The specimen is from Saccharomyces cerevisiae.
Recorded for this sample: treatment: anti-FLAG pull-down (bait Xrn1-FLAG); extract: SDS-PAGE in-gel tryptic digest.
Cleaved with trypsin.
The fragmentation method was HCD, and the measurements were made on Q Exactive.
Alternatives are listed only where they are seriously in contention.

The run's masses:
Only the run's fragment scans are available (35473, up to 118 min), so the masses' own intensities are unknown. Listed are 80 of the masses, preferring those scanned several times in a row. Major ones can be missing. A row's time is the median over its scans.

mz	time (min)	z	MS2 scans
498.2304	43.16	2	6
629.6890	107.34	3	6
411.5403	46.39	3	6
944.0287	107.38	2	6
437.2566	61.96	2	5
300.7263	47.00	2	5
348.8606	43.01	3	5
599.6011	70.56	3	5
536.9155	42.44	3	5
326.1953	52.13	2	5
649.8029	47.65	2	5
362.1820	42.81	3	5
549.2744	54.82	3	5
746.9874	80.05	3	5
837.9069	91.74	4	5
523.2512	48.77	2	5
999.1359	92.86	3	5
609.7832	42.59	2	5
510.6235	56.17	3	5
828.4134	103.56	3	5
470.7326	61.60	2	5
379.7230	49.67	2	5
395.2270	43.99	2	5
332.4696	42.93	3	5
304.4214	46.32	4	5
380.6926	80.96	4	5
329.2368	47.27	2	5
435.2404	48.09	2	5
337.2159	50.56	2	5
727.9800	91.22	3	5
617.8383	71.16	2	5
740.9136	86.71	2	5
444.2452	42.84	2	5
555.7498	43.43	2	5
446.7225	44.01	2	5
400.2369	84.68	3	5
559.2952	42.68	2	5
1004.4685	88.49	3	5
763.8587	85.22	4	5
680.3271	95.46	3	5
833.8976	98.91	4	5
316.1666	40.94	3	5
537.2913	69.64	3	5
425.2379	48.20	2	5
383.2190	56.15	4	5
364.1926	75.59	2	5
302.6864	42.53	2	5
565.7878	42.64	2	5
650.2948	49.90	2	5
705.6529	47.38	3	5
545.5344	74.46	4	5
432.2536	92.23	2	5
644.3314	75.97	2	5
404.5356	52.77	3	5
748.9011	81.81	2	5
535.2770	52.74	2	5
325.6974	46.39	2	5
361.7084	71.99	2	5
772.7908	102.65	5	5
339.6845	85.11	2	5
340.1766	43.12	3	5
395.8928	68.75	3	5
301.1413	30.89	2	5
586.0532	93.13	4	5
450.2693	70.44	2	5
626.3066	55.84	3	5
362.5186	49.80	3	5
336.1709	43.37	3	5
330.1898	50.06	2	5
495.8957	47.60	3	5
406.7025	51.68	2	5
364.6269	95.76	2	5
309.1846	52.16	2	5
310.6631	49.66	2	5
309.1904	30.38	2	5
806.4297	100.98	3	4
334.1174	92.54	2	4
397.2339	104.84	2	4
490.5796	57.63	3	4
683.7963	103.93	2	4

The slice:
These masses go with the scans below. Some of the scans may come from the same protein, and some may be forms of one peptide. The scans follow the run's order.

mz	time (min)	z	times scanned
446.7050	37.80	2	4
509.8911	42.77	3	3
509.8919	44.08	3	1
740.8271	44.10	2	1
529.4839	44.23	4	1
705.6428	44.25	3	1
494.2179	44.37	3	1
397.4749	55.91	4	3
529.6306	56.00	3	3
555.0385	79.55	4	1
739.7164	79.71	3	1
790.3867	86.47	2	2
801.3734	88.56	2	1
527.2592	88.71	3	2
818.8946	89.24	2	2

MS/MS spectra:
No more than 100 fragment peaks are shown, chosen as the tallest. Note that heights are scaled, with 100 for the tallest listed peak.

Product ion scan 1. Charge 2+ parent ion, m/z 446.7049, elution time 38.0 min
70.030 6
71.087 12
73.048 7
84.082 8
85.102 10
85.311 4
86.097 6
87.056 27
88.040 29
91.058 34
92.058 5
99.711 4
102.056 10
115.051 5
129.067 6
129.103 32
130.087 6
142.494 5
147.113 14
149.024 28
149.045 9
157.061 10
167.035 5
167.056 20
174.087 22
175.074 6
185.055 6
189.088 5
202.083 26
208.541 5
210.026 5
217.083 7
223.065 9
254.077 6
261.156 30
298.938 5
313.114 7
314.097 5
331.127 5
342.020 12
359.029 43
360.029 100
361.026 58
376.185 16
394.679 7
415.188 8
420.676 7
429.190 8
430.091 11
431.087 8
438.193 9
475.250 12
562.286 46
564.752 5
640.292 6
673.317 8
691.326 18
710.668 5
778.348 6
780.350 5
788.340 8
Proposed peptide: NSESVDNK
Confidence: near certain
Alternatives: none
Protein: 5'-3' exoribonuclease 1 (XRN1, P22147)
Annotation: immonium K-NH3 84.082 | a(1)+ 87.056 | immonium D 88.040 | immonium E 102.056 | y(1)-H2O+ 129.103 | y(1)-NH3+ 130.087 | y(1)+ 147.113 | a(2)+ 174.087 | b(2)-NH3+ 185.055 | b(2)+ 202.083 | y(2)+ 261.156 | b(3)-H2O+ 313.114 | b(3)-NH3+ 314.097 | b(3)+ 331.127 | y(3)+ 376.185 | prec-NH3++ 438.193 | y(4)+ 475.250 | y(5)+ 562.286 | y(6)-H2O+ 673.317 | y(6)+ 691.326 | y(7)+ 778.348

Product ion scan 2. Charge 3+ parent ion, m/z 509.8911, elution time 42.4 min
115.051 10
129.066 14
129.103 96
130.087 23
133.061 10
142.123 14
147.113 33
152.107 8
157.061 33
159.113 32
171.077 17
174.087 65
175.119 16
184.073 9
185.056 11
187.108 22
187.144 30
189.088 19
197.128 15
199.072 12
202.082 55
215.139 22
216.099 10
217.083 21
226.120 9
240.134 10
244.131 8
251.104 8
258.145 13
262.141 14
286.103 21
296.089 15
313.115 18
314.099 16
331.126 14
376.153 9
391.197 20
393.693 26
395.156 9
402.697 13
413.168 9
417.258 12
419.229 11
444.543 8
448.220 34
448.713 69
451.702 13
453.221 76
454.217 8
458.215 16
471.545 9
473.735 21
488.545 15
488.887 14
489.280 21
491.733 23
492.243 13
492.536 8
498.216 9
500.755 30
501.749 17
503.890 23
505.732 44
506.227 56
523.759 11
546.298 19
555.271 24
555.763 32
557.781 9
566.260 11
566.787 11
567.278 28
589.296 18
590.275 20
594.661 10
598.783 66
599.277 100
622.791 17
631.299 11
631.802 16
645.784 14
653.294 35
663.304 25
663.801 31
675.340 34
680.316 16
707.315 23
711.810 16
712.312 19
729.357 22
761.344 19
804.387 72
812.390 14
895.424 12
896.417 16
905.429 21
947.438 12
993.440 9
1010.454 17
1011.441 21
Relative to scan 1, this peptide measures about 635.26 Da heavier. Shared peaks include that scan's b(2)+, b(3)+ and y(1)+. Shifted by that mass: that scan's y(2)+ to 896.417 (y(8)+ here), y(3)+ to 1011.441 (y(9)+ here).
Proposed peptide: NSESVDN(deam)KSM(ox)GSQK
Confidence: near certain
Alternatives: none
Protein: 5'-3' exoribonuclease 1 (XRN1, P22147)
Annotation: y(1)-H2O+ 129.103 | y(1)-NH3+ 130.087 | y(1)+ 147.113 | a(2)+ 174.087 | b(2)-H2O+ 184.073 | b(2)-NH3+ 185.056 | b(2)+ 202.082 | y(2)-NH3+ 258.145 | b(3)-H2O+ 313.115 | b(3)-NH3+ 314.099 | b(3)+ 331.126 | y(7)++ 391.197 | y(4)+ 419.229 | y(8)++ 448.713 | prec-H2O+++ 503.890 | y(9)++ 506.227 | y(10)-CH4SO++ 523.759 | y(10)++ 555.763 | y(5)+ 566.260 | y(11)-CH4SO++ 567.278 | y(6)-CH4SO+ 589.296 | y(11)-H2O++ 590.275 | y(11)++ 599.277 | y(12)-CH4SO++ 631.802 | y(6)+ 653.294 | y(12)++ 663.801 | y(13)++ 707.315 | y(8)+ 896.417 | y(9)-H2O+ 993.440 | y(9)+ 1011.441

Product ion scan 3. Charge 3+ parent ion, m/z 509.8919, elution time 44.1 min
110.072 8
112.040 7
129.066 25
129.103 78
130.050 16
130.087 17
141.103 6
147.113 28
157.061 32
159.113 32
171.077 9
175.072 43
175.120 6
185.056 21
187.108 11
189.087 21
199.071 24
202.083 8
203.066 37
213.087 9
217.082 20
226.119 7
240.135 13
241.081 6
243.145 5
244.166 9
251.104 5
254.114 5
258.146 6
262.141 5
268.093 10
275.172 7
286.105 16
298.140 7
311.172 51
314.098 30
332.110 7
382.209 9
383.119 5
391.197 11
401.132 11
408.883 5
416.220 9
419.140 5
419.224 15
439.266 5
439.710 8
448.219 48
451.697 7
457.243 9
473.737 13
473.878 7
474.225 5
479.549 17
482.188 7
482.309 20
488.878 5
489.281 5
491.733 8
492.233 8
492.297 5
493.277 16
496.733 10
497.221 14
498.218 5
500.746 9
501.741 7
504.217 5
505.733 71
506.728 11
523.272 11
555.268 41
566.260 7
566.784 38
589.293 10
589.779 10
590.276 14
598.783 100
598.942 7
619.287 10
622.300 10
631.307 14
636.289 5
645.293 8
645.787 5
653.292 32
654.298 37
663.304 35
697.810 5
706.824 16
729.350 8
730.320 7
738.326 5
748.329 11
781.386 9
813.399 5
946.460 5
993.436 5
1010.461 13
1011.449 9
The same precursor as scan 2, but 2 min later. A modification may sit on another residue here, which would move the fragments between the two sites. Recurring here: that scan's y(1)+, y(4)+, y(5)+, y(6)+ and y(7)++.
Proposed peptide: N(deam)SESVDNKSM(ox)GSQK
Confidence: near certain
Alternatives: none
Protein: 5'-3' exoribonuclease 1 (XRN1, P22147)
Annotation: y(1)-H2O+ 129.103 | y(1)-NH3+ 130.087 | y(1)+ 147.113 | int SV-CO 159.113 | a(2)+ 175.072 | b(2)-H2O+ 185.056 | int SV 187.108 | int SE-CO 189.087 | int SE-H2O 199.071 | b(2)+ 203.066 | int SE 217.082 | int NK 243.145 | y(2)-NH3+ 258.146 | y(2)+ 275.172 | b(3)-H2O+ 314.098 | b(3)+ 332.110 | y(7)++ 391.197 | b(4)-H2O+ 401.132 | y(8)-CH4SO++ 416.220 | b(4)+ 419.140 | y(4)+ 419.224 | y(8)-NH3++ 439.710 | y(8)++ 448.219 | int VDNK 457.243 | y(9)-CH4SO++ 473.737 | y(9)-H2O++ 496.733 | y(9)-NH3++ 497.221 | prec-NH3+++ 504.217 | y(9)++ 505.733 | y(10)-CH4SO++ 523.272 | y(10)++ 555.268 | y(5)+ 566.260 | y(11)-CH4SO++ 566.784 | y(6)-CH4SO+ 589.293 | y(11)-H2O++ 589.779 | y(11)-NH3++ 590.276 | y(11)++ 598.783 | y(12)-CH4SO++ 631.307 | y(6)+ 653.292 | y(12)-H2O++ 654.298 | y(12)++ 663.304 | y(13)-H2O++ 697.810 | y(13)++ 706.824 | y(7)+ 781.386 | y(9)-CH4SO+ 946.460 | y(9)-NH3+ 993.436 | y(9)+ 1010.461

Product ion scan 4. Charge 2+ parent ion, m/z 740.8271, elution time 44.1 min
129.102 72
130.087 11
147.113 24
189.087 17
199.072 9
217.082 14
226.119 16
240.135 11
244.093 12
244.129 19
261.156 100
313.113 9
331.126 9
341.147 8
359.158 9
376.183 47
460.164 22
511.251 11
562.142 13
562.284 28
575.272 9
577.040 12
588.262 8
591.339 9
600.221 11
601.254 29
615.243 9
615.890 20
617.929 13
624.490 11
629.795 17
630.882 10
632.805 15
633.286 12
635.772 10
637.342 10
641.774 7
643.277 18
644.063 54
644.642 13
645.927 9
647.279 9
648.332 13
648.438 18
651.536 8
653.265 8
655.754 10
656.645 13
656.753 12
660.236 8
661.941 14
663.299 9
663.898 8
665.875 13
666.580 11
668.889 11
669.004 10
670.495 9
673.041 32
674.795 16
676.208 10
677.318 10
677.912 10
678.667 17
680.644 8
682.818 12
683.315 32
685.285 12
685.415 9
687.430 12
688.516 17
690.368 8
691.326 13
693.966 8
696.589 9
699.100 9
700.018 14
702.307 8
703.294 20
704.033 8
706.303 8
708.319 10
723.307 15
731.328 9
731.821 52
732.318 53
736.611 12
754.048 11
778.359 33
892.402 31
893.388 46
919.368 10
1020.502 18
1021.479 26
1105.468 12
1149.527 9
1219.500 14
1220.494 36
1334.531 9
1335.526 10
Relative to scan 1, this peptide measures about 588.24 Da heavier. Shared peaks include scan 1's y(1)+, y(2)+, y(3)+, y(5)+, y(6)+ and y(7)+. Moved by the same mass: scan 1's b(3)+ to 919.368 (b(8)+ here).
Proposed peptide: DTNEKN(deam)SESVDNK
Confidence: near certain
Alternatives: none
Protein: 5'-3' exoribonuclease 1 (XRN1, P22147)
Annotation: y(1)-H2O+ 129.102 | y(1)-NH3+ 130.087 | y(1)+ 147.113 | a(2)+ 189.087 | b(2)-H2O+ 199.072 | b(2)+ 217.082 | int NE 244.093 | y(2)-NH3+ 244.129 | y(2)+ 261.156 | b(3)-H2O+ 313.113 | b(3)+ 331.126 | y(3)-NH3+ 359.158 | y(3)+ 376.183 | b(4)+ 460.164 | y(9)++ 511.251 | y(5)+ 562.284 | b(5)+ 588.262 | y(12)-NH3++ 674.795 | y(12)++ 683.315 | b(6)-H2O+ 685.285 | y(6)+ 691.326 | b(6)+ 703.294 | prec-H2O++ 731.821 | prec-NH3++ 732.318 | y(7)+ 778.359 | y(8)+ 893.388 | b(8)+ 919.368 | y(9)+ 1021.479 | b(10)+ 1105.468 | b(11)+ 1220.494 | b(12)+ 1334.531 | b(12)+ iso1 1335.526

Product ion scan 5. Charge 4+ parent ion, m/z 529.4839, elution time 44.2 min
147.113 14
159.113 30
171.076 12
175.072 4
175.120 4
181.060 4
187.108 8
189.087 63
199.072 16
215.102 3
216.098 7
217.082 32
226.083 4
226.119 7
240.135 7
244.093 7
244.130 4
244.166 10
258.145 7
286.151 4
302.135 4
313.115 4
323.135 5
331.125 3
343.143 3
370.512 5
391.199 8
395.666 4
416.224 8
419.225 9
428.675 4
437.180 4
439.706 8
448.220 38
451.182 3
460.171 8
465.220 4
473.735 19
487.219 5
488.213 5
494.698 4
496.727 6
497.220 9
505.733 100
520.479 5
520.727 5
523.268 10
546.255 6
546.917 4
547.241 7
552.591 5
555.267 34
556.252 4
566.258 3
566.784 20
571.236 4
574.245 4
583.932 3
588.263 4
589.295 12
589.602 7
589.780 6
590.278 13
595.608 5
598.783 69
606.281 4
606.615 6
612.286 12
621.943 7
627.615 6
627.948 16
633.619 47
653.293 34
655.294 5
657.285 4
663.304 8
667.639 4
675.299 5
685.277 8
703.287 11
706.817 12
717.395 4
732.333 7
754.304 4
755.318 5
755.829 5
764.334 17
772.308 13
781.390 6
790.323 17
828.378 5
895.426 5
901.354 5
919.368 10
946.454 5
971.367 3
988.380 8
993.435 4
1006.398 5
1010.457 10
Against scan 3, this peptide measures about 587.25 Da heavier. Recurring here: that scan's y(7)++, y(8)++, y(9)+, y(9)++, y(10)++, y(11)++, y(12)++ and y(13)++. Moved by the same mass: that scan's b(2)+ to 790.323 (b(7)+ here), b(3)+ to 919.368 (b(8)+ here), b(4)+ to 1006.398 (b(9)+ here).
Proposed peptide: DTNEKN(deam)SESVDNKSM(ox)GSQK
Confidence: near certain
Alternatives: none
Protein: 5'-3' exoribonuclease 1 (XRN1, P22147)
Annotation: y(1)+ 147.113 | int SV-CO 159.113 | int SV 187.108 | a(2)+ 189.087 | b(2)-H2O+ 199.072 | int VD 215.102 | int TN 216.098 | b(2)+ 217.082 | int NE-H2O 226.083 | int NE 244.093 | int KN(deam) 244.130 | y(2)-NH3+ 258.145 | int SVD 302.135 | b(3)-H2O+ 313.115 | b(3)+ 331.125 | b(6)-H2O++ 343.143 | y(10)+++ 370.512 | y(7)++ 391.199 | b(7)++ 395.666 | y(4)+ 419.225 | y(8)-NH3++ 439.706 | y(8)++ 448.220 | b(8)-H2O++ 451.182 | b(4)+ 460.171 | y(9)-CH4SO++ 473.735 | b(13)+++ 488.213 | b(9)-H2O++ 494.698 | y(9)-H2O++ 496.727 | y(9)-NH3++ 497.220 | y(9)++ 505.733 | y(10)-CH4SO++ 523.268 | y(15)+++ 552.591 | y(10)++ 555.267 | y(5)+ 566.258 | y(11)-CH4SO++ 566.784 | b(5)-NH3+ 571.236 | b(5)+ 588.263 | y(6)-CH4SO+ 589.295 | y(11)-H2O++ 589.780 | y(16)+++ 595.608 | y(11)++ 598.783 | y(17)+++ 633.619 | y(6)+ 653.293 | y(12)++ 663.304 | a(6)+ 675.299 | b(6)-H2O+ 685.277 | b(6)+ 703.287 | y(13)++ 706.817 | y(7)-CH4SO+ 717.395 | y(14)-CH4SO++ 732.333 | y(14)++ 764.334 | b(7)-H2O+ 772.308 | y(7)+ 781.390 | b(7)+ 790.323 | y(15)++ 828.378 | y(8)+ 895.426 | b(8)-H2O+ 901.354 | b(8)+ 919.368 | y(9)-CH4SO+ 946.454 | b(9)-H2O+ 988.380 | y(9)-NH3+ 993.435 | b(9)+ 1006.398 | y(9)+ 1010.457

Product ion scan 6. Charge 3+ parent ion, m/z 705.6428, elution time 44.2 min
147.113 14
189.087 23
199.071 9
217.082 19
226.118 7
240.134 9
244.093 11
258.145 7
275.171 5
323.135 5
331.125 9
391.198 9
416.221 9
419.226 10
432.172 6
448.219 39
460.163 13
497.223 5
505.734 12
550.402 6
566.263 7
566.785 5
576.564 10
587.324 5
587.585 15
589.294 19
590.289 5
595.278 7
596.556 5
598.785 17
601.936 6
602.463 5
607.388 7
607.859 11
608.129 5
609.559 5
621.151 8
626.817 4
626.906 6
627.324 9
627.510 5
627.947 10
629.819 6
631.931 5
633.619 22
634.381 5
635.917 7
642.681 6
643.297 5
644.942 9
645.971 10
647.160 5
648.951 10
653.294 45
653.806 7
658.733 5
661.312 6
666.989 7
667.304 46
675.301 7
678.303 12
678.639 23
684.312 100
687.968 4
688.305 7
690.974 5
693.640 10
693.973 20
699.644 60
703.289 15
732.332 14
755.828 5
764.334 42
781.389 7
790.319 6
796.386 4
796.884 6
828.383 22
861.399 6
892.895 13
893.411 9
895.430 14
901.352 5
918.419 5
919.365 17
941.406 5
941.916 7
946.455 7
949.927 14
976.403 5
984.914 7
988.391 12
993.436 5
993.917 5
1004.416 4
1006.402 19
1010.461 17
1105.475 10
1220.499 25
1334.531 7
Same neutral mass as scan 5, in a different charge state and at about the same time. Recurring here: that scan's y(8)+, y(8)++, y(9)+, y(9)++, y(11)++, y(14)++, y(15)++ and y(17)+++.
Proposed peptide: DTNEKN(deam)SESVDNKSM(ox)GSQK
Confidence: near certain
Alternatives: none
Protein: 5'-3' exoribonuclease 1 (XRN1, P22147)
Annotation: y(1)+ 147.113 | a(2)+ 189.087 | b(2)-H2O+ 199.071 | b(2)+ 217.082 | int NE 244.093 | y(2)-NH3+ 258.145 | y(2)+ 275.171 | b(3)+ 331.125 | y(7)++ 391.198 | y(8)-CH4SO++ 416.221 | y(4)+ 419.226 | a(4)+ 432.172 | y(8)++ 448.219 | b(4)+ 460.163 | y(9)-NH3++ 497.223 | y(9)++ 505.734 | y(5)+ 566.263 | y(11)-CH4SO++ 566.785 | y(6)-CH4SO+ 589.294 | y(11)++ 598.785 | y(17)+++ 633.619 | y(6)+ 653.294 | y(18)+++ 667.304 | prec-CH4SO+++ 684.312 | prec-H2O+++ 699.644 | b(6)+ 703.289 | y(14)-CH4SO++ 732.332 | y(14)-NH3++ 755.828 | y(14)++ 764.334 | y(7)+ 781.389 | b(7)+ 790.319 | y(15)-CH4SO++ 796.386 | y(15)-CH4SO++ iso1 796.884 | y(15)++ 828.383 | y(16)++ 892.895 | y(8)+ 895.430 | b(8)-H2O+ 901.352 | b(8)+ 919.365 | y(17)-NH3++ 941.406 | y(9)-CH4SO+ 946.455 | y(17)++ 949.927 | b(18)-NH3++ 976.403 | b(18)++ 984.914 | b(9)-H2O+ 988.391 | y(9)-NH3+ 993.436 | b(9)+ 1006.402 | y(9)+ 1010.461 | b(10)+ 1105.475 | b(11)+ 1220.499 | b(12)+ 1334.531

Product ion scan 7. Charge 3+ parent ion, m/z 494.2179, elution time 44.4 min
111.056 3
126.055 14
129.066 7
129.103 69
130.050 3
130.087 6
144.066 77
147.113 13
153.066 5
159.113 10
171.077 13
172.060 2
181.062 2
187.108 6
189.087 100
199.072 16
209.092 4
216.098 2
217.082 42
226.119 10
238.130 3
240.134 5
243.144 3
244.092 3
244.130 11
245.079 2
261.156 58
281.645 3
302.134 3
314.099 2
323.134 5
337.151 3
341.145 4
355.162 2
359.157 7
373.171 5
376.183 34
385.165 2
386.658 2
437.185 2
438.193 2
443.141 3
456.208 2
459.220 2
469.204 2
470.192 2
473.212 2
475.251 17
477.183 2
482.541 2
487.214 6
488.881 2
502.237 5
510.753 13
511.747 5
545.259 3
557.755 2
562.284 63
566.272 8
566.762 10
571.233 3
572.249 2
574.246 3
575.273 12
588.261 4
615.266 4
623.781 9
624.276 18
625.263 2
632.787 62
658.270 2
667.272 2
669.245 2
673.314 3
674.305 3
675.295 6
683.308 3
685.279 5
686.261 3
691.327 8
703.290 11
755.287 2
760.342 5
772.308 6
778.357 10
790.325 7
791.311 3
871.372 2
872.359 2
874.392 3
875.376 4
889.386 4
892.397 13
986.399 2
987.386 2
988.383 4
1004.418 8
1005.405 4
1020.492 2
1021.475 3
The same neutral mass as scan 4, in a different charge state and at about the same time. A modification may sit on another residue here, which would move the fragments between the two sites. Recurring here: scan 4's b(6)+, y(1)+, y(2)+, y(3)+, y(5)+, y(6)+, y(7)+ and y(12)++.
Proposed peptide: DTN(deam)EKNSESVDNK
Confidence: near certain
Alternatives: none
Protein: 5'-3' exoribonuclease 1 (XRN1, P22147)
Annotation: y(1)-H2O+ 129.103 | y(1)-NH3+ 130.087 | y(1)+ 147.113 | int SV-CO 159.113 | int SV 187.108 | a(2)+ 189.087 | b(2)-H2O+ 199.072 | b(2)+ 217.082 | y(4)++ 238.130 | y(2)-H2O+ 243.144 | y(2)-NH3+ 244.130 | int N(deam)E 245.079 | y(2)+ 261.156 | y(5)++ 281.645 | int SVD 302.134 | b(3)-H2O+ 314.099 | int N(deam)EK-H2O 355.162 | y(3)-NH3+ 359.157 | int N(deam)EK 373.171 | y(3)+ 376.183 | b(7)-H2O++ 386.658 | y(8)-NH3++ 438.193 | b(4)-H2O+ 443.141 | int EKNS 459.220 | y(4)+ 475.251 | int N(deam)EKN 487.214 | y(9)-NH3++ 502.237 | y(9)++ 510.753 | y(5)-NH3+ 545.259 | y(5)+ 562.284 | y(10)-H2O++ 566.272 | y(10)-NH3++ 566.762 | b(5)-H2O+ 571.233 | y(10)++ 575.273 | y(11)-H2O++ 623.781 | y(11)-NH3++ 624.276 | y(11)++ 632.787 | y(6)-H2O+ 673.314 | y(6)-NH3+ 674.305 | a(6)+ 675.295 | y(12)++ 683.308 | b(6)-H2O+ 685.279 | b(6)-NH3+ 686.261 | y(6)+ 691.327 | b(6)+ 703.290 | y(7)-H2O+ 760.342 | b(7)-H2O+ 772.308 | y(7)+ 778.357 | b(7)+ 790.325 | y(8)-H2O+ 874.392 | y(8)-NH3+ 875.376 | y(8)+ 892.397 | b(9)-H2O+ 988.383 | y(9)+ 1020.492

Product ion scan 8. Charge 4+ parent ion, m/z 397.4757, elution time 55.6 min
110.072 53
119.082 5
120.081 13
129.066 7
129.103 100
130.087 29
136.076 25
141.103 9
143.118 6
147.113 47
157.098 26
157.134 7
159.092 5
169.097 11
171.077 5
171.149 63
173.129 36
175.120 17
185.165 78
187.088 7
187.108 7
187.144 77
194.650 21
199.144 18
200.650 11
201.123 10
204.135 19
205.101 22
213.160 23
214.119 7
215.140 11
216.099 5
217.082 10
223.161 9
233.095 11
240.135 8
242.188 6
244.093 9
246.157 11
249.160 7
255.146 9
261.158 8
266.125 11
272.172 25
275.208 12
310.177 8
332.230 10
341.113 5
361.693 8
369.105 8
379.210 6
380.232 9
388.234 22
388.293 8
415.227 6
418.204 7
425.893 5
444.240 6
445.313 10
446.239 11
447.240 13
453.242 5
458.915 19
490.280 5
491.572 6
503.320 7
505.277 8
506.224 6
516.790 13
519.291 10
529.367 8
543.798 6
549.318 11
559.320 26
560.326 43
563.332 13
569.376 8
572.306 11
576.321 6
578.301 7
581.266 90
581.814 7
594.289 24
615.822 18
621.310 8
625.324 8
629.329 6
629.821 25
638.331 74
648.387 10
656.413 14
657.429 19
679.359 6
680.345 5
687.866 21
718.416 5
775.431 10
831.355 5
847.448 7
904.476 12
Proposed peptide: IVVNEKE(cam)SQDLKK
Confidence: toss-up
Alternatives: IVVNEK(cam)ESQDLKK [long shot]; IVVNEKESQD(cam)LKK [long shot]
Protein: 5'-3' exoribonuclease 1 (XRN1, P22147), if the peptide is right
Annotation, assuming the first: y(1)-H2O+ 129.103 | y(1)-NH3+ 130.087 | y(1)+ 147.113 | a(2)+ 185.165 | y(3)++ 194.650 | b(2)+ 213.160 | y(2)+ 275.208 | y(3)+ 388.293 | y(10)+++ 425.893 | y(11)+++ 458.915 | y(4)+ 503.320 | y(8)++ 516.790 | y(9)-H2O++ 572.306 | y(10)-H2O++ 629.329 | y(10)-NH3++ 629.821 | y(10)++ 638.331 | y(11)-NH3++ 679.359 | y(11)++ 687.866 | y(6)+ 718.416 | y(7)+ 904.476

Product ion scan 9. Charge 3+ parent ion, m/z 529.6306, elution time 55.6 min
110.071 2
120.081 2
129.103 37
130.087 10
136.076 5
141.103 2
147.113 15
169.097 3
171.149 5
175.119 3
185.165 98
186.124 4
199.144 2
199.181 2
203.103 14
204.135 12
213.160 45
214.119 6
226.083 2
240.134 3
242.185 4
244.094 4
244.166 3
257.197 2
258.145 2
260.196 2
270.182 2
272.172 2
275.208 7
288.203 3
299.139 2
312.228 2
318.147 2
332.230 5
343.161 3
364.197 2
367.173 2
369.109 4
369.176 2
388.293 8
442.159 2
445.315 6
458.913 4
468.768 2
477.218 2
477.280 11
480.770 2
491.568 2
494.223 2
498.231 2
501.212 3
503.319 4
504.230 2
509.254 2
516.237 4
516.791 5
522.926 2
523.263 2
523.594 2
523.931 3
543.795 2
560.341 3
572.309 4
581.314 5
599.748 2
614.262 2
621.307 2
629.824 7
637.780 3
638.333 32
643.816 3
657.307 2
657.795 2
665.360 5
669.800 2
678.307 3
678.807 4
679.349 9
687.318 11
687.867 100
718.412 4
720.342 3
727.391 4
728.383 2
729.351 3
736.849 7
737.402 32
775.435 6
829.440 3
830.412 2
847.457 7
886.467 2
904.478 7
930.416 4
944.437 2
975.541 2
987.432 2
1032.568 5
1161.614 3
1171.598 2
Proposed peptide: IVVNEK(cam)ESQDLKK
Confidence: long shot
Alternatives: IVVNEKESQD(cam)LKK [long shot]; IVVNEKE(cam)SQDLKK [long shot]; IVVNEKESQDLK(cam)K [long shot]
Protein: 5'-3' exoribonuclease 1 (XRN1, P22147), if the peptide is right
Annotation, assuming the first: y(1)-H2O+ 129.103 | y(1)-NH3+ 130.087 | y(1)+ 147.113 | int VV-CO 171.149 | a(2)+ 185.165 | int VN-CO 186.124 | int VV 199.144 | b(2)+ 213.160 | int VN 214.119 | int NE-H2O 226.083 | int LK 242.185 | int NE 244.094 | y(2)-H2O+ 257.197 | y(2)+ 275.208 | b(3)+ 312.228 | int VNE 343.161 | y(3)+ 388.293 | y(11)+++ 458.913 | y(4)+ 503.319 | y(8)++ 516.791 | y(9)-H2O++ 572.309 | y(9)++ 581.314 | y(10)-NH3++ 629.824 | y(10)++ 638.333 | y(11)-NH3++ 679.349 | y(11)++ 687.867 | y(6)+ 718.412 | y(12)++ 737.402 | y(7)-H2O+ 829.440 | y(7)+ 847.457 | y(8)+ 1032.568 | y(9)+ 1161.614

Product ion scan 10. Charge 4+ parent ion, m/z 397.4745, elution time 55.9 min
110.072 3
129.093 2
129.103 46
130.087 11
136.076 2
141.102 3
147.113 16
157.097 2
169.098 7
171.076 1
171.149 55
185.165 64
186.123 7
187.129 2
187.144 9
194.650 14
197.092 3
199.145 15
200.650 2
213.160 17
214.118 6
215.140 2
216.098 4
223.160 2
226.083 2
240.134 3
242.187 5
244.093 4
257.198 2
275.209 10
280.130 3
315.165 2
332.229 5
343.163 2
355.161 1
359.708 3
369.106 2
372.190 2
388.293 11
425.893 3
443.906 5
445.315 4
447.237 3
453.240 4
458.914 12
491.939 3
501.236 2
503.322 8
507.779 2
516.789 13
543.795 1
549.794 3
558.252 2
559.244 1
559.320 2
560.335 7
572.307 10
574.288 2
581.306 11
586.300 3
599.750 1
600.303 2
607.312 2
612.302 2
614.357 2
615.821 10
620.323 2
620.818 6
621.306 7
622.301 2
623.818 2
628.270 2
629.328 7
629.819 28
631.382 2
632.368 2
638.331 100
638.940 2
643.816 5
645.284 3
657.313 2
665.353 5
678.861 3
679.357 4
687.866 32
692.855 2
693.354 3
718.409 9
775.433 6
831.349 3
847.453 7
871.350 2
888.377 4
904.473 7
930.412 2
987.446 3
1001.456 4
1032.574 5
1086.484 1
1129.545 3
Proposed peptide: IVVNEK(cam)ESQDLKK
Confidence: toss-up
Alternatives: IVVNEKE(cam)SQDLKK [long shot]
Protein: 5'-3' exoribonuclease 1 (XRN1, P22147), if the peptide is right
Annotation, assuming the first: y(1)-H2O+ 129.103 | y(1)-NH3+ 130.087 | y(1)+ 147.113 | int VV-CO 171.149 | a(2)+ 185.165 | int VN-CO 186.123 | y(3)++ 194.650 | int VV 199.145 | b(2)+ 213.160 | int VN 214.118 | int SQ 216.098 | int NE-H2O 226.083 | int LK 242.187 | int NE 244.093 | y(2)-H2O+ 257.198 | y(2)+ 275.209 | int EK(cam) 315.165 | int VNE 343.163 | y(6)++ 359.708 | y(3)+ 388.293 | y(10)+++ 425.893 | y(11)+++ 458.914 | y(12)+++ 491.939 | y(4)+ 503.322 | y(8)-H2O++ 507.779 | y(8)++ 516.789 | int NEK(cam)E 558.252 | y(9)-H2O++ 572.307 | y(9)++ 581.306 | b(10)++ 600.303 | y(5)-NH3+ 614.357 | y(10)-H2O++ 629.328 | y(10)-NH3++ 629.819 | y(5)+ 631.382 | y(10)++ 638.331 | y(11)-H2O++ 678.861 | y(11)-NH3++ 679.357 | y(11)++ 687.866 | y(6)+ 718.409 | y(7)+ 847.453 | y(8)+ 1032.574

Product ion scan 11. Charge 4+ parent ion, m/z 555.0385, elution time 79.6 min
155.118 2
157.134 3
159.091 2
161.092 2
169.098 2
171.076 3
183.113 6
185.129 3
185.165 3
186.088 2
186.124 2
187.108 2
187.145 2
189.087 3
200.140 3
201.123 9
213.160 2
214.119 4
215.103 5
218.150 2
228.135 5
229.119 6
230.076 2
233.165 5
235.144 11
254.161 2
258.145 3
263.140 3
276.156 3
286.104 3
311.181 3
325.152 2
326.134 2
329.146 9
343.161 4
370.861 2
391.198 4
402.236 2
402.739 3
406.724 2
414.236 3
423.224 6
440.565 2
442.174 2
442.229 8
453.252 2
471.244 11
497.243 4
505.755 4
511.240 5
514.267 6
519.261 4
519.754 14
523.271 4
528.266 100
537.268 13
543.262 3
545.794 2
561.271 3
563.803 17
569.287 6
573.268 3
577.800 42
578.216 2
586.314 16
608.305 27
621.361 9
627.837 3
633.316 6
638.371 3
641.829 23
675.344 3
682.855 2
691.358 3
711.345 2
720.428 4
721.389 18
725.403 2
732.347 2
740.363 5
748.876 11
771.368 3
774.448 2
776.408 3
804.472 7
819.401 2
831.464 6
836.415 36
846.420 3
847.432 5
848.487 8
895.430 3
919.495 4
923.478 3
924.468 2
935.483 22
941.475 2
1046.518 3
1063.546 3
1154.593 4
Proposed peptide: RPAQK(cam)SSENVQVDLANFEK
Confidence: very likely
Alternatives: none
Protein: 5'-3' exoribonuclease 1 (XRN1, P22147)
Annotation: int LA-CO 157.134 | int PA 169.098 | int LA 185.129 | int AN 186.088 | int NV-CO 186.124 | int VD-CO 187.108 | int VQ-CO 200.140 | int DL-CO 201.123 | int NV 214.119 | int VD 215.103 | int VQ 228.135 | int DL 229.119 | b(2)+ 254.161 | y(2)-H2O+ 258.145 | y(2)+ 276.156 | b(5)-NH3++ 311.181 | int ENV-H2O 325.152 | int ENV 343.161 | b(7)++ 406.724 | y(3)+ 423.224 | int VQVD 442.229 | b(4)+ 453.252 | b(8)++ 471.244 | y(4)-H2O+ 519.261 | b(9)-NH3++ 519.754 | y(9)-H2O++ 523.271 | b(9)++ 528.266 | y(4)+ 537.268 | b(10)-NH3++ 569.287 | b(10)++ 577.800 | y(5)+ 608.305 | b(11)-NH3++ 633.316 | b(5)+ 638.371 | b(11)++ 641.829 | b(12)-NH3++ 682.855 | b(12)++ 691.358 | y(6)+ 721.389 | b(6)+ 725.403 | b(13)-NH3++ 740.363 | b(13)++ 748.876 | y(7)+ 836.415 | b(8)-H2O+ 923.478 | y(8)+ 935.483 | b(8)+ 941.475 | y(9)-NH3+ 1046.518 | y(9)+ 1063.546 | b(10)+ 1154.593

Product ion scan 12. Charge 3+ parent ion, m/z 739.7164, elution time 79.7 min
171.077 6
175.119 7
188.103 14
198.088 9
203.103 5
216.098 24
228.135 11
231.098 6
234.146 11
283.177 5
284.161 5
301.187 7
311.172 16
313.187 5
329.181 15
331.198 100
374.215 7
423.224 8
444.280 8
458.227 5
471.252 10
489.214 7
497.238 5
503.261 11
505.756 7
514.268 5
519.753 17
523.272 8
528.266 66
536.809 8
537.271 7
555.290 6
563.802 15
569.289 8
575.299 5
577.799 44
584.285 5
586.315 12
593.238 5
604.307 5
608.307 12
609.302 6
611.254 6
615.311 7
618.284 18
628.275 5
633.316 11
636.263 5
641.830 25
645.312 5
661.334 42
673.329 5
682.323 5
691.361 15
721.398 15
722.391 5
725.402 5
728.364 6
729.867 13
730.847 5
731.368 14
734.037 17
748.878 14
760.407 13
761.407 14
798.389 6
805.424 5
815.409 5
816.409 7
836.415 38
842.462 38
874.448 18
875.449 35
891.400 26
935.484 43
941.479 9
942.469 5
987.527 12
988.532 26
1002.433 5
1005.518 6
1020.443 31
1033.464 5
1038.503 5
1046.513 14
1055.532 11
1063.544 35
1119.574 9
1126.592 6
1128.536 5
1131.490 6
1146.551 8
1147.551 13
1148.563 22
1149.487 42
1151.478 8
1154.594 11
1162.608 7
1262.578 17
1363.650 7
Same neutral mass as scan 11, at another charge and at about the same time. Recurring here: scan 11's b(13)++, y(3)+, y(4)+, y(5)+, y(6)+, y(7)+, y(8)+ and y(9)+.
Proposed peptide: RPAQK(cam)SSENVQVDLANFEK
Confidence: toss-up
Alternatives: RPAQKSSE(cam)NVQVDLANFEK [long shot]
Protein: 5'-3' exoribonuclease 1 (XRN1, P22147), if the peptide is right
Annotation, assuming the first: b(5)-NH3++ 311.172 | y(3)+ 423.224 | b(8)++ 471.252 | b(9)-NH3++ 519.753 | y(9)-H2O++ 523.272 | b(9)++ 528.266 | y(4)+ 537.271 | b(10)-NH3++ 569.289 | b(10)++ 577.799 | y(5)+ 608.307 | b(11)-NH3++ 633.316 | b(11)++ 641.830 | b(12)++ 691.361 | y(6)+ 721.398 | b(6)+ 725.402 | prec-NH3+++ 734.037 | b(13)++ 748.878 | b(14)++ 805.424 | y(7)+ 836.415 | y(8)+ 935.484 | b(8)+ 941.479 | b(9)-NH3+ 1038.503 | y(9)-NH3+ 1046.513 | b(9)+ 1055.532 | y(9)+ 1063.544 | a(10)+ 1126.592 | b(10)+ 1154.594 | y(10)+ 1162.608

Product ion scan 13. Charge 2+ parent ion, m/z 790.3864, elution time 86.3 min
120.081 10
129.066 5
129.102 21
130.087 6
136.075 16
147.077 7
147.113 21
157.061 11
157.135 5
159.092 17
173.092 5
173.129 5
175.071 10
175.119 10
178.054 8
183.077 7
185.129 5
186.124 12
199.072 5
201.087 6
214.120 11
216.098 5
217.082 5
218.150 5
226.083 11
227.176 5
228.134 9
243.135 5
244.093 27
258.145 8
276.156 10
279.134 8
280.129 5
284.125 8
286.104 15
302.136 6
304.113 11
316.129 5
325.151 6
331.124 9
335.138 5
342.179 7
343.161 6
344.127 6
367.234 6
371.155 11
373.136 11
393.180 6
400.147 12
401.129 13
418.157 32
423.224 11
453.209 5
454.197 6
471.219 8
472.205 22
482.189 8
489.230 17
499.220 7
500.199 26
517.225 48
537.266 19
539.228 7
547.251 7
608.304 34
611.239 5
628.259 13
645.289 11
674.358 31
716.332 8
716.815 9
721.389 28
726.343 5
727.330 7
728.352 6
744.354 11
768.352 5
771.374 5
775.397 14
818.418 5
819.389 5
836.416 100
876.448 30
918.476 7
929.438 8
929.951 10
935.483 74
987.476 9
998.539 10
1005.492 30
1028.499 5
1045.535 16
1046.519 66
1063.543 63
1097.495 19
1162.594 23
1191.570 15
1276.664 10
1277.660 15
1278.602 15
Against scan 11, the neutral mass is about 637.37 Da lighter. Recurring here: that scan's y(2)+, y(3)+, y(4)+, y(5)+, y(6)+, y(7)+, y(8)+ and y(9)+. Moved by the same mass: scan 11's b(8)+ to 304.113 (b(3)+ here), b(10)+ to 517.225 (b(5)+ here).
Proposed peptide: SSENVQVDLANFEK
Confidence: near certain
Alternatives: none
Protein: 5'-3' exoribonuclease 1 (XRN1, P22147)
Annotation: immonium F 120.081 | y(1)-H2O+ 129.102 | y(1)-NH3+ 130.087 | a(2)+ 147.077 | y(1)+ 147.113 | b(2)-H2O+ 157.061 | int LA-CO 157.135 | b(2)+ 175.071 | int LA 185.129 | int NV-CO 186.124 | int SE-H2O 199.072 | int NV 214.120 | int EN-CO 216.098 | int SE 217.082 | int EN-H2O 226.083 | int VQ 228.134 | int EN 244.093 | y(2)-H2O+ 258.145 | y(2)+ 276.156 | b(3)-H2O+ 286.104 | b(3)+ 304.113 | int ENV-H2O 325.151 | int SEN 331.124 | int NVQ 342.179 | int ENV 343.161 | b(4)-H2O+ 400.147 | b(4)-NH3+ 401.129 | b(4)+ 418.157 | y(3)+ 423.224 | int ENVQ 471.219 | a(5)+ 489.230 | b(5)-H2O+ 499.220 | b(5)-NH3+ 500.199 | b(5)+ 517.225 | y(4)+ 537.266 | y(5)+ 608.304 | b(6)-NH3+ 628.259 | b(6)+ 645.289 | y(6)+ 721.389 | b(7)-H2O+ 726.343 | b(7)-NH3+ 727.330 | b(7)+ 744.354 | y(7)-NH3+ 819.389 | y(7)+ 836.416 | y(8)+ 935.483 | y(9)-H2O+ 1045.535 | y(9)-NH3+ 1046.519 | y(9)+ 1063.543 | y(11)+ 1276.664 | y(11)+ iso1 1277.660

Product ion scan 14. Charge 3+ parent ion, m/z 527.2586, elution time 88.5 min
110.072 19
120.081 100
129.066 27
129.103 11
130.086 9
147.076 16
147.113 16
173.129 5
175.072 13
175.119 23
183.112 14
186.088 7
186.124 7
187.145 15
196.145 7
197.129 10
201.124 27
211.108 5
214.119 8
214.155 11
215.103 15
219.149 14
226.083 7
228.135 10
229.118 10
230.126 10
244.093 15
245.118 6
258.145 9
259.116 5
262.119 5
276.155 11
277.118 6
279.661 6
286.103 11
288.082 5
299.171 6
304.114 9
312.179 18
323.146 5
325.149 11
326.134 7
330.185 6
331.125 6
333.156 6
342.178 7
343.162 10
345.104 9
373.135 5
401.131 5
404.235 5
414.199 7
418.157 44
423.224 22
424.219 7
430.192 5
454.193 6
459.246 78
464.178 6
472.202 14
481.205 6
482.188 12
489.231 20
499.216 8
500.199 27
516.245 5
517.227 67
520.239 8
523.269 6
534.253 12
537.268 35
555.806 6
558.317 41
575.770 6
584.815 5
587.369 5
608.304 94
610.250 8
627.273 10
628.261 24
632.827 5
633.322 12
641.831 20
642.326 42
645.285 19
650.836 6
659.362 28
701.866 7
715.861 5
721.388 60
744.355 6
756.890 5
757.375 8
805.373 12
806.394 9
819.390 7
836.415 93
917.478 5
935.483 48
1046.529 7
Same neutral mass as scan 13, in a different charge state, but 2 min later. Recurring here: scan 13's y(1)+, y(2)+, y(3)+, y(4)+, y(5)+, y(6)+, y(7)+ and y(8)+.
Proposed peptide: SSENVQVDLANFEK
Confidence: near certain
Alternatives: none
Protein: 5'-3' exoribonuclease 1 (XRN1, P22147)
Annotation: immonium F 120.081 | y(1)-H2O+ 129.103 | y(1)-NH3+ 130.086 | a(2)+ 147.076 | y(1)+ 147.113 | b(2)+ 175.072 | int AN 186.088 | int NV-CO 186.124 | int DL-CO 201.124 | int NV 214.119 | int VD 215.103 | int EN-H2O 226.083 | int VQ 228.135 | int DL 229.118 | int EN 244.093 | y(2)-H2O+ 258.145 | int NF 262.119 | y(2)+ 276.155 | int FE 277.118 | b(3)-H2O+ 286.103 | int LAN 299.171 | b(3)+ 304.114 | int ENV-H2O 325.149 | int SEN 331.125 | int ANF 333.156 | int NVQ 342.178 | int ENV 343.162 | b(4)-NH3+ 401.131 | int DLAN 414.199 | b(4)+ 418.157 | y(3)+ 423.224 | int SENV 430.192 | a(5)+ 489.231 | b(5)-H2O+ 499.216 | b(5)-NH3+ 500.199 | b(5)+ 517.227 | y(4)-NH3+ 520.239 | y(9)-H2O++ 523.269 | y(4)+ 537.268 | y(5)+ 608.304 | b(6)-H2O+ 627.273 | b(6)-NH3+ 628.261 | b(6)+ 645.285 | y(6)+ 721.388 | b(7)+ 744.355 | y(7)-NH3+ 819.390 | y(7)+ 836.415 | y(8)-H2O+ 917.478 | y(8)+ 935.483

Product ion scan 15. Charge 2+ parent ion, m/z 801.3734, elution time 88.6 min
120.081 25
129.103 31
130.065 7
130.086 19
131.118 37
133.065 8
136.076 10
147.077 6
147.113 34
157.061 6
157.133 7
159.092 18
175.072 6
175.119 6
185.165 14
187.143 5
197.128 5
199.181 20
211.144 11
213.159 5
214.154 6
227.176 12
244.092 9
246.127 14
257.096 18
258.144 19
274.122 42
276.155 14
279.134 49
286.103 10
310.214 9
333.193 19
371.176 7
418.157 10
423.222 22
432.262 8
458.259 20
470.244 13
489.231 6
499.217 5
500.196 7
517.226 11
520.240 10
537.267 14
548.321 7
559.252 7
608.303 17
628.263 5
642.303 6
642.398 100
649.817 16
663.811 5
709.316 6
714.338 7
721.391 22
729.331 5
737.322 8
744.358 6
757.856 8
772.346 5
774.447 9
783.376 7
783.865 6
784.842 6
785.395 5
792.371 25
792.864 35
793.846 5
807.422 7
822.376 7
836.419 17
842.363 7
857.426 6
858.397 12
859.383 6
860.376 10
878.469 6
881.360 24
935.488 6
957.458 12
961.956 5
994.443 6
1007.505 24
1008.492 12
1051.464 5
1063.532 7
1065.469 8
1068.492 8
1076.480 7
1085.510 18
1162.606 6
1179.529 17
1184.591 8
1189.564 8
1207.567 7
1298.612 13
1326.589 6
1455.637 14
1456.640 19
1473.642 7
Relative to scan 13, this peptide measures about 21.97 Da heavier. Recurring here: scan 13's b(5)+, b(7)+, y(1)+, y(2)+, y(3)+, y(4)+, y(5)+ and y(6)+. Shifted by that mass: scan 13's y(7)+ to 858.397, y(8)+ to 957.458, y(9)+ to 1085.510, y(11)+ to 1298.612.
Proposed peptide: SSENVQVDLANFEK with a sodium ion in place of a proton (+21.982 Da) (unlocalised)
Confidence: very likely
Alternatives: none
Protein: 5'-3' exoribonuclease 1 (XRN1, P22147)
Annotation: immonium F 120.081 | y(1)-H2O+ 129.103 | y(1)-NH3+ 130.086 | a(2)+ 147.077 | y(1)+ 147.113 | b(2)-H2O+ 157.061 | b(2)+ 175.072 | y(2)-H2O+ 258.144 | y(2)+ 276.155 | b(3)-H2O+ 286.103 | b(4)+ 418.157 | y(3)+ 423.222 | a(5)+ 489.231 | b(5)-H2O+ 499.217 | b(5)-NH3+ 500.196 | b(5)+ 517.226 | y(4)-NH3+ 520.240 | y(4)+ 537.267 | y(5)+ 608.303 | b(6)-NH3+ 628.263 | y(11)++ 649.817 | y(12)++ 714.338 | y(6)+ 721.391 | b(7)+ 744.358 | y(13)++ 757.856 | prec-H2O++ 792.371 | prec-NH3++ 792.864 | y(7)+ 858.397 | b(8)+ 881.360 | y(8)+ 957.458 | b(9)+ 994.443 | b(10)+ 1065.469 | y(9)-NH3+ 1068.492 | y(9)+ 1085.510 | b(11)+ 1179.529 | y(10)+ 1184.591 | y(11)+ 1298.612 | b(12)+ 1326.589 | b(13)+ 1455.637 | b(13)+ iso1 1456.640

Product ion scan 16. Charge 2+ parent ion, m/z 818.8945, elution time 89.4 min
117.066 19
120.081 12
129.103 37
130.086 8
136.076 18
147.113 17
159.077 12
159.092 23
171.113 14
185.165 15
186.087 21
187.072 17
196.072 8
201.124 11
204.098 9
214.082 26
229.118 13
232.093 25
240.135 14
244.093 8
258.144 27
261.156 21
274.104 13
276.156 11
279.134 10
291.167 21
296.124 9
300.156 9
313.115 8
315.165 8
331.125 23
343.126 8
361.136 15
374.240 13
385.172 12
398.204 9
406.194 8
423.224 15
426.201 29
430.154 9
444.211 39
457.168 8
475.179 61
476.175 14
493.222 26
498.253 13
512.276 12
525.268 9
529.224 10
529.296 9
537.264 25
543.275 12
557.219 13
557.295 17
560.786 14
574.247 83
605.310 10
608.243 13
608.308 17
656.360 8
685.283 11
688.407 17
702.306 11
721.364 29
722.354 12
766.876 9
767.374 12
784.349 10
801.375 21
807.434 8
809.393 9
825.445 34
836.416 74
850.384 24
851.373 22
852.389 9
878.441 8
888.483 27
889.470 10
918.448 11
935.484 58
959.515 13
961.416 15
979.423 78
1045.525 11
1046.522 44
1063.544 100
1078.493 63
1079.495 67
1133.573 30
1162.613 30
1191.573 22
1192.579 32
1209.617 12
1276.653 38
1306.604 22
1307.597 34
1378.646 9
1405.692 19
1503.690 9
Relative to scan 13, this peptide measures about 57.02 Da heavier. Recurring here: that scan's y(2)+, y(3)+, y(4)+, y(5)+, y(7)+, y(8)+, y(9)+ and y(11)+. Shifted by that mass: that scan's b(2)+ to 232.093, b(3)+ to 361.136, b(4)+ to 475.179, b(5)+ to 574.247, b(6)+ to 702.306.
Proposed peptide: (cam)-SSENVQVDLANFEK
Confidence: toss-up
Alternatives: none
Protein: 5'-3' exoribonuclease 1 (XRN1, P22147), if the peptide is right
Annotation: a(1)+ 117.066 | immonium F 120.081 | y(1)-H2O+ 129.103 | y(1)-NH3+ 130.086 | y(1)+ 147.113 | int AN 186.087 | int DL-CO 201.124 | a(2)+ 204.098 | b(2)-H2O+ 214.082 | int DL 229.118 | b(2)+ 232.093 | int EN 244.093 | y(2)-H2O+ 258.144 | y(2)+ 276.156 | int DLA 300.156 | int SEN-H2O 313.115 | int SEN 331.125 | b(3)-H2O+ 343.126 | b(3)+ 361.136 | y(3)-NH3+ 406.194 | y(3)+ 423.224 | b(4)-H2O+ 457.168 | b(4)+ 475.179 | y(4)+ 537.264 | b(5)-NH3+ 557.219 | b(5)+ 574.247 | y(5)+ 608.308 | b(6)-NH3+ 685.283 | b(6)+ 702.306 | b(7)-NH3+ 784.349 | b(7)+ 801.375 | y(7)+ 836.416 | y(8)+ 935.484 | y(9)-H2O+ 1045.525 | y(9)-NH3+ 1046.522 | y(9)+ 1063.544 | y(10)+ 1162.613 | y(11)+ 1276.653 | y(12)+ 1405.692

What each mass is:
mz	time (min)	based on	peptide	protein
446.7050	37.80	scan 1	NSESVDNK	XRN1
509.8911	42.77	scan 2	NSESVDN(deam)KSM(ox)GSQK	XRN1
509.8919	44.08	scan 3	N(deam)SESVDNKSM(ox)GSQK	XRN1
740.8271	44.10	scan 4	DTNEKN(deam)SESVDNK	XRN1
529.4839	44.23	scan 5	DTNEKN(deam)SESVDNKSM(ox)GSQK	XRN1
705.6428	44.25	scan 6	DTNEKN(deam)SESVDNKSM(ox)GSQK	XRN1
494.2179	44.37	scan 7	DTN(deam)EKNSESVDNK	XRN1
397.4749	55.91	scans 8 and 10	IVVNEK(cam)ESQDLKK (uncertain)	XRN1, if the peptide is right
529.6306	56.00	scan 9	IVVNEK(cam)ESQDLKK (only a guess)	XRN1, if the peptide is right
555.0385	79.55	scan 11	RPAQK(cam)SSENVQVDLANFEK	XRN1
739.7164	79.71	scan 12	RPAQK(cam)SSENVQVDLANFEK (uncertain)	XRN1, if the peptide is right
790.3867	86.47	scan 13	SSENVQVDLANFEK	XRN1
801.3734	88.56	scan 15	SSENVQVDLANFEK and a sodium ion in place of a proton (+21.982 Da), position not fixed by the fragments	XRN1
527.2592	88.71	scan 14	SSENVQVDLANFEK	XRN1
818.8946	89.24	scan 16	(cam)-SSENVQVDLANFEK (uncertain)	XRN1, if the peptide is right

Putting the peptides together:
- Scans 1, 2, 3, 4, 5, 6, 7, 11, 13, 14 and 15: 6 peptides of 5'-3' exoribonuclease 1 (XRN1, P22147). These scans cover residues 1294-1312 and 1324-1342 of its 1528 residues. Scans 8, 9, 10, 12 and 16 may belong here too.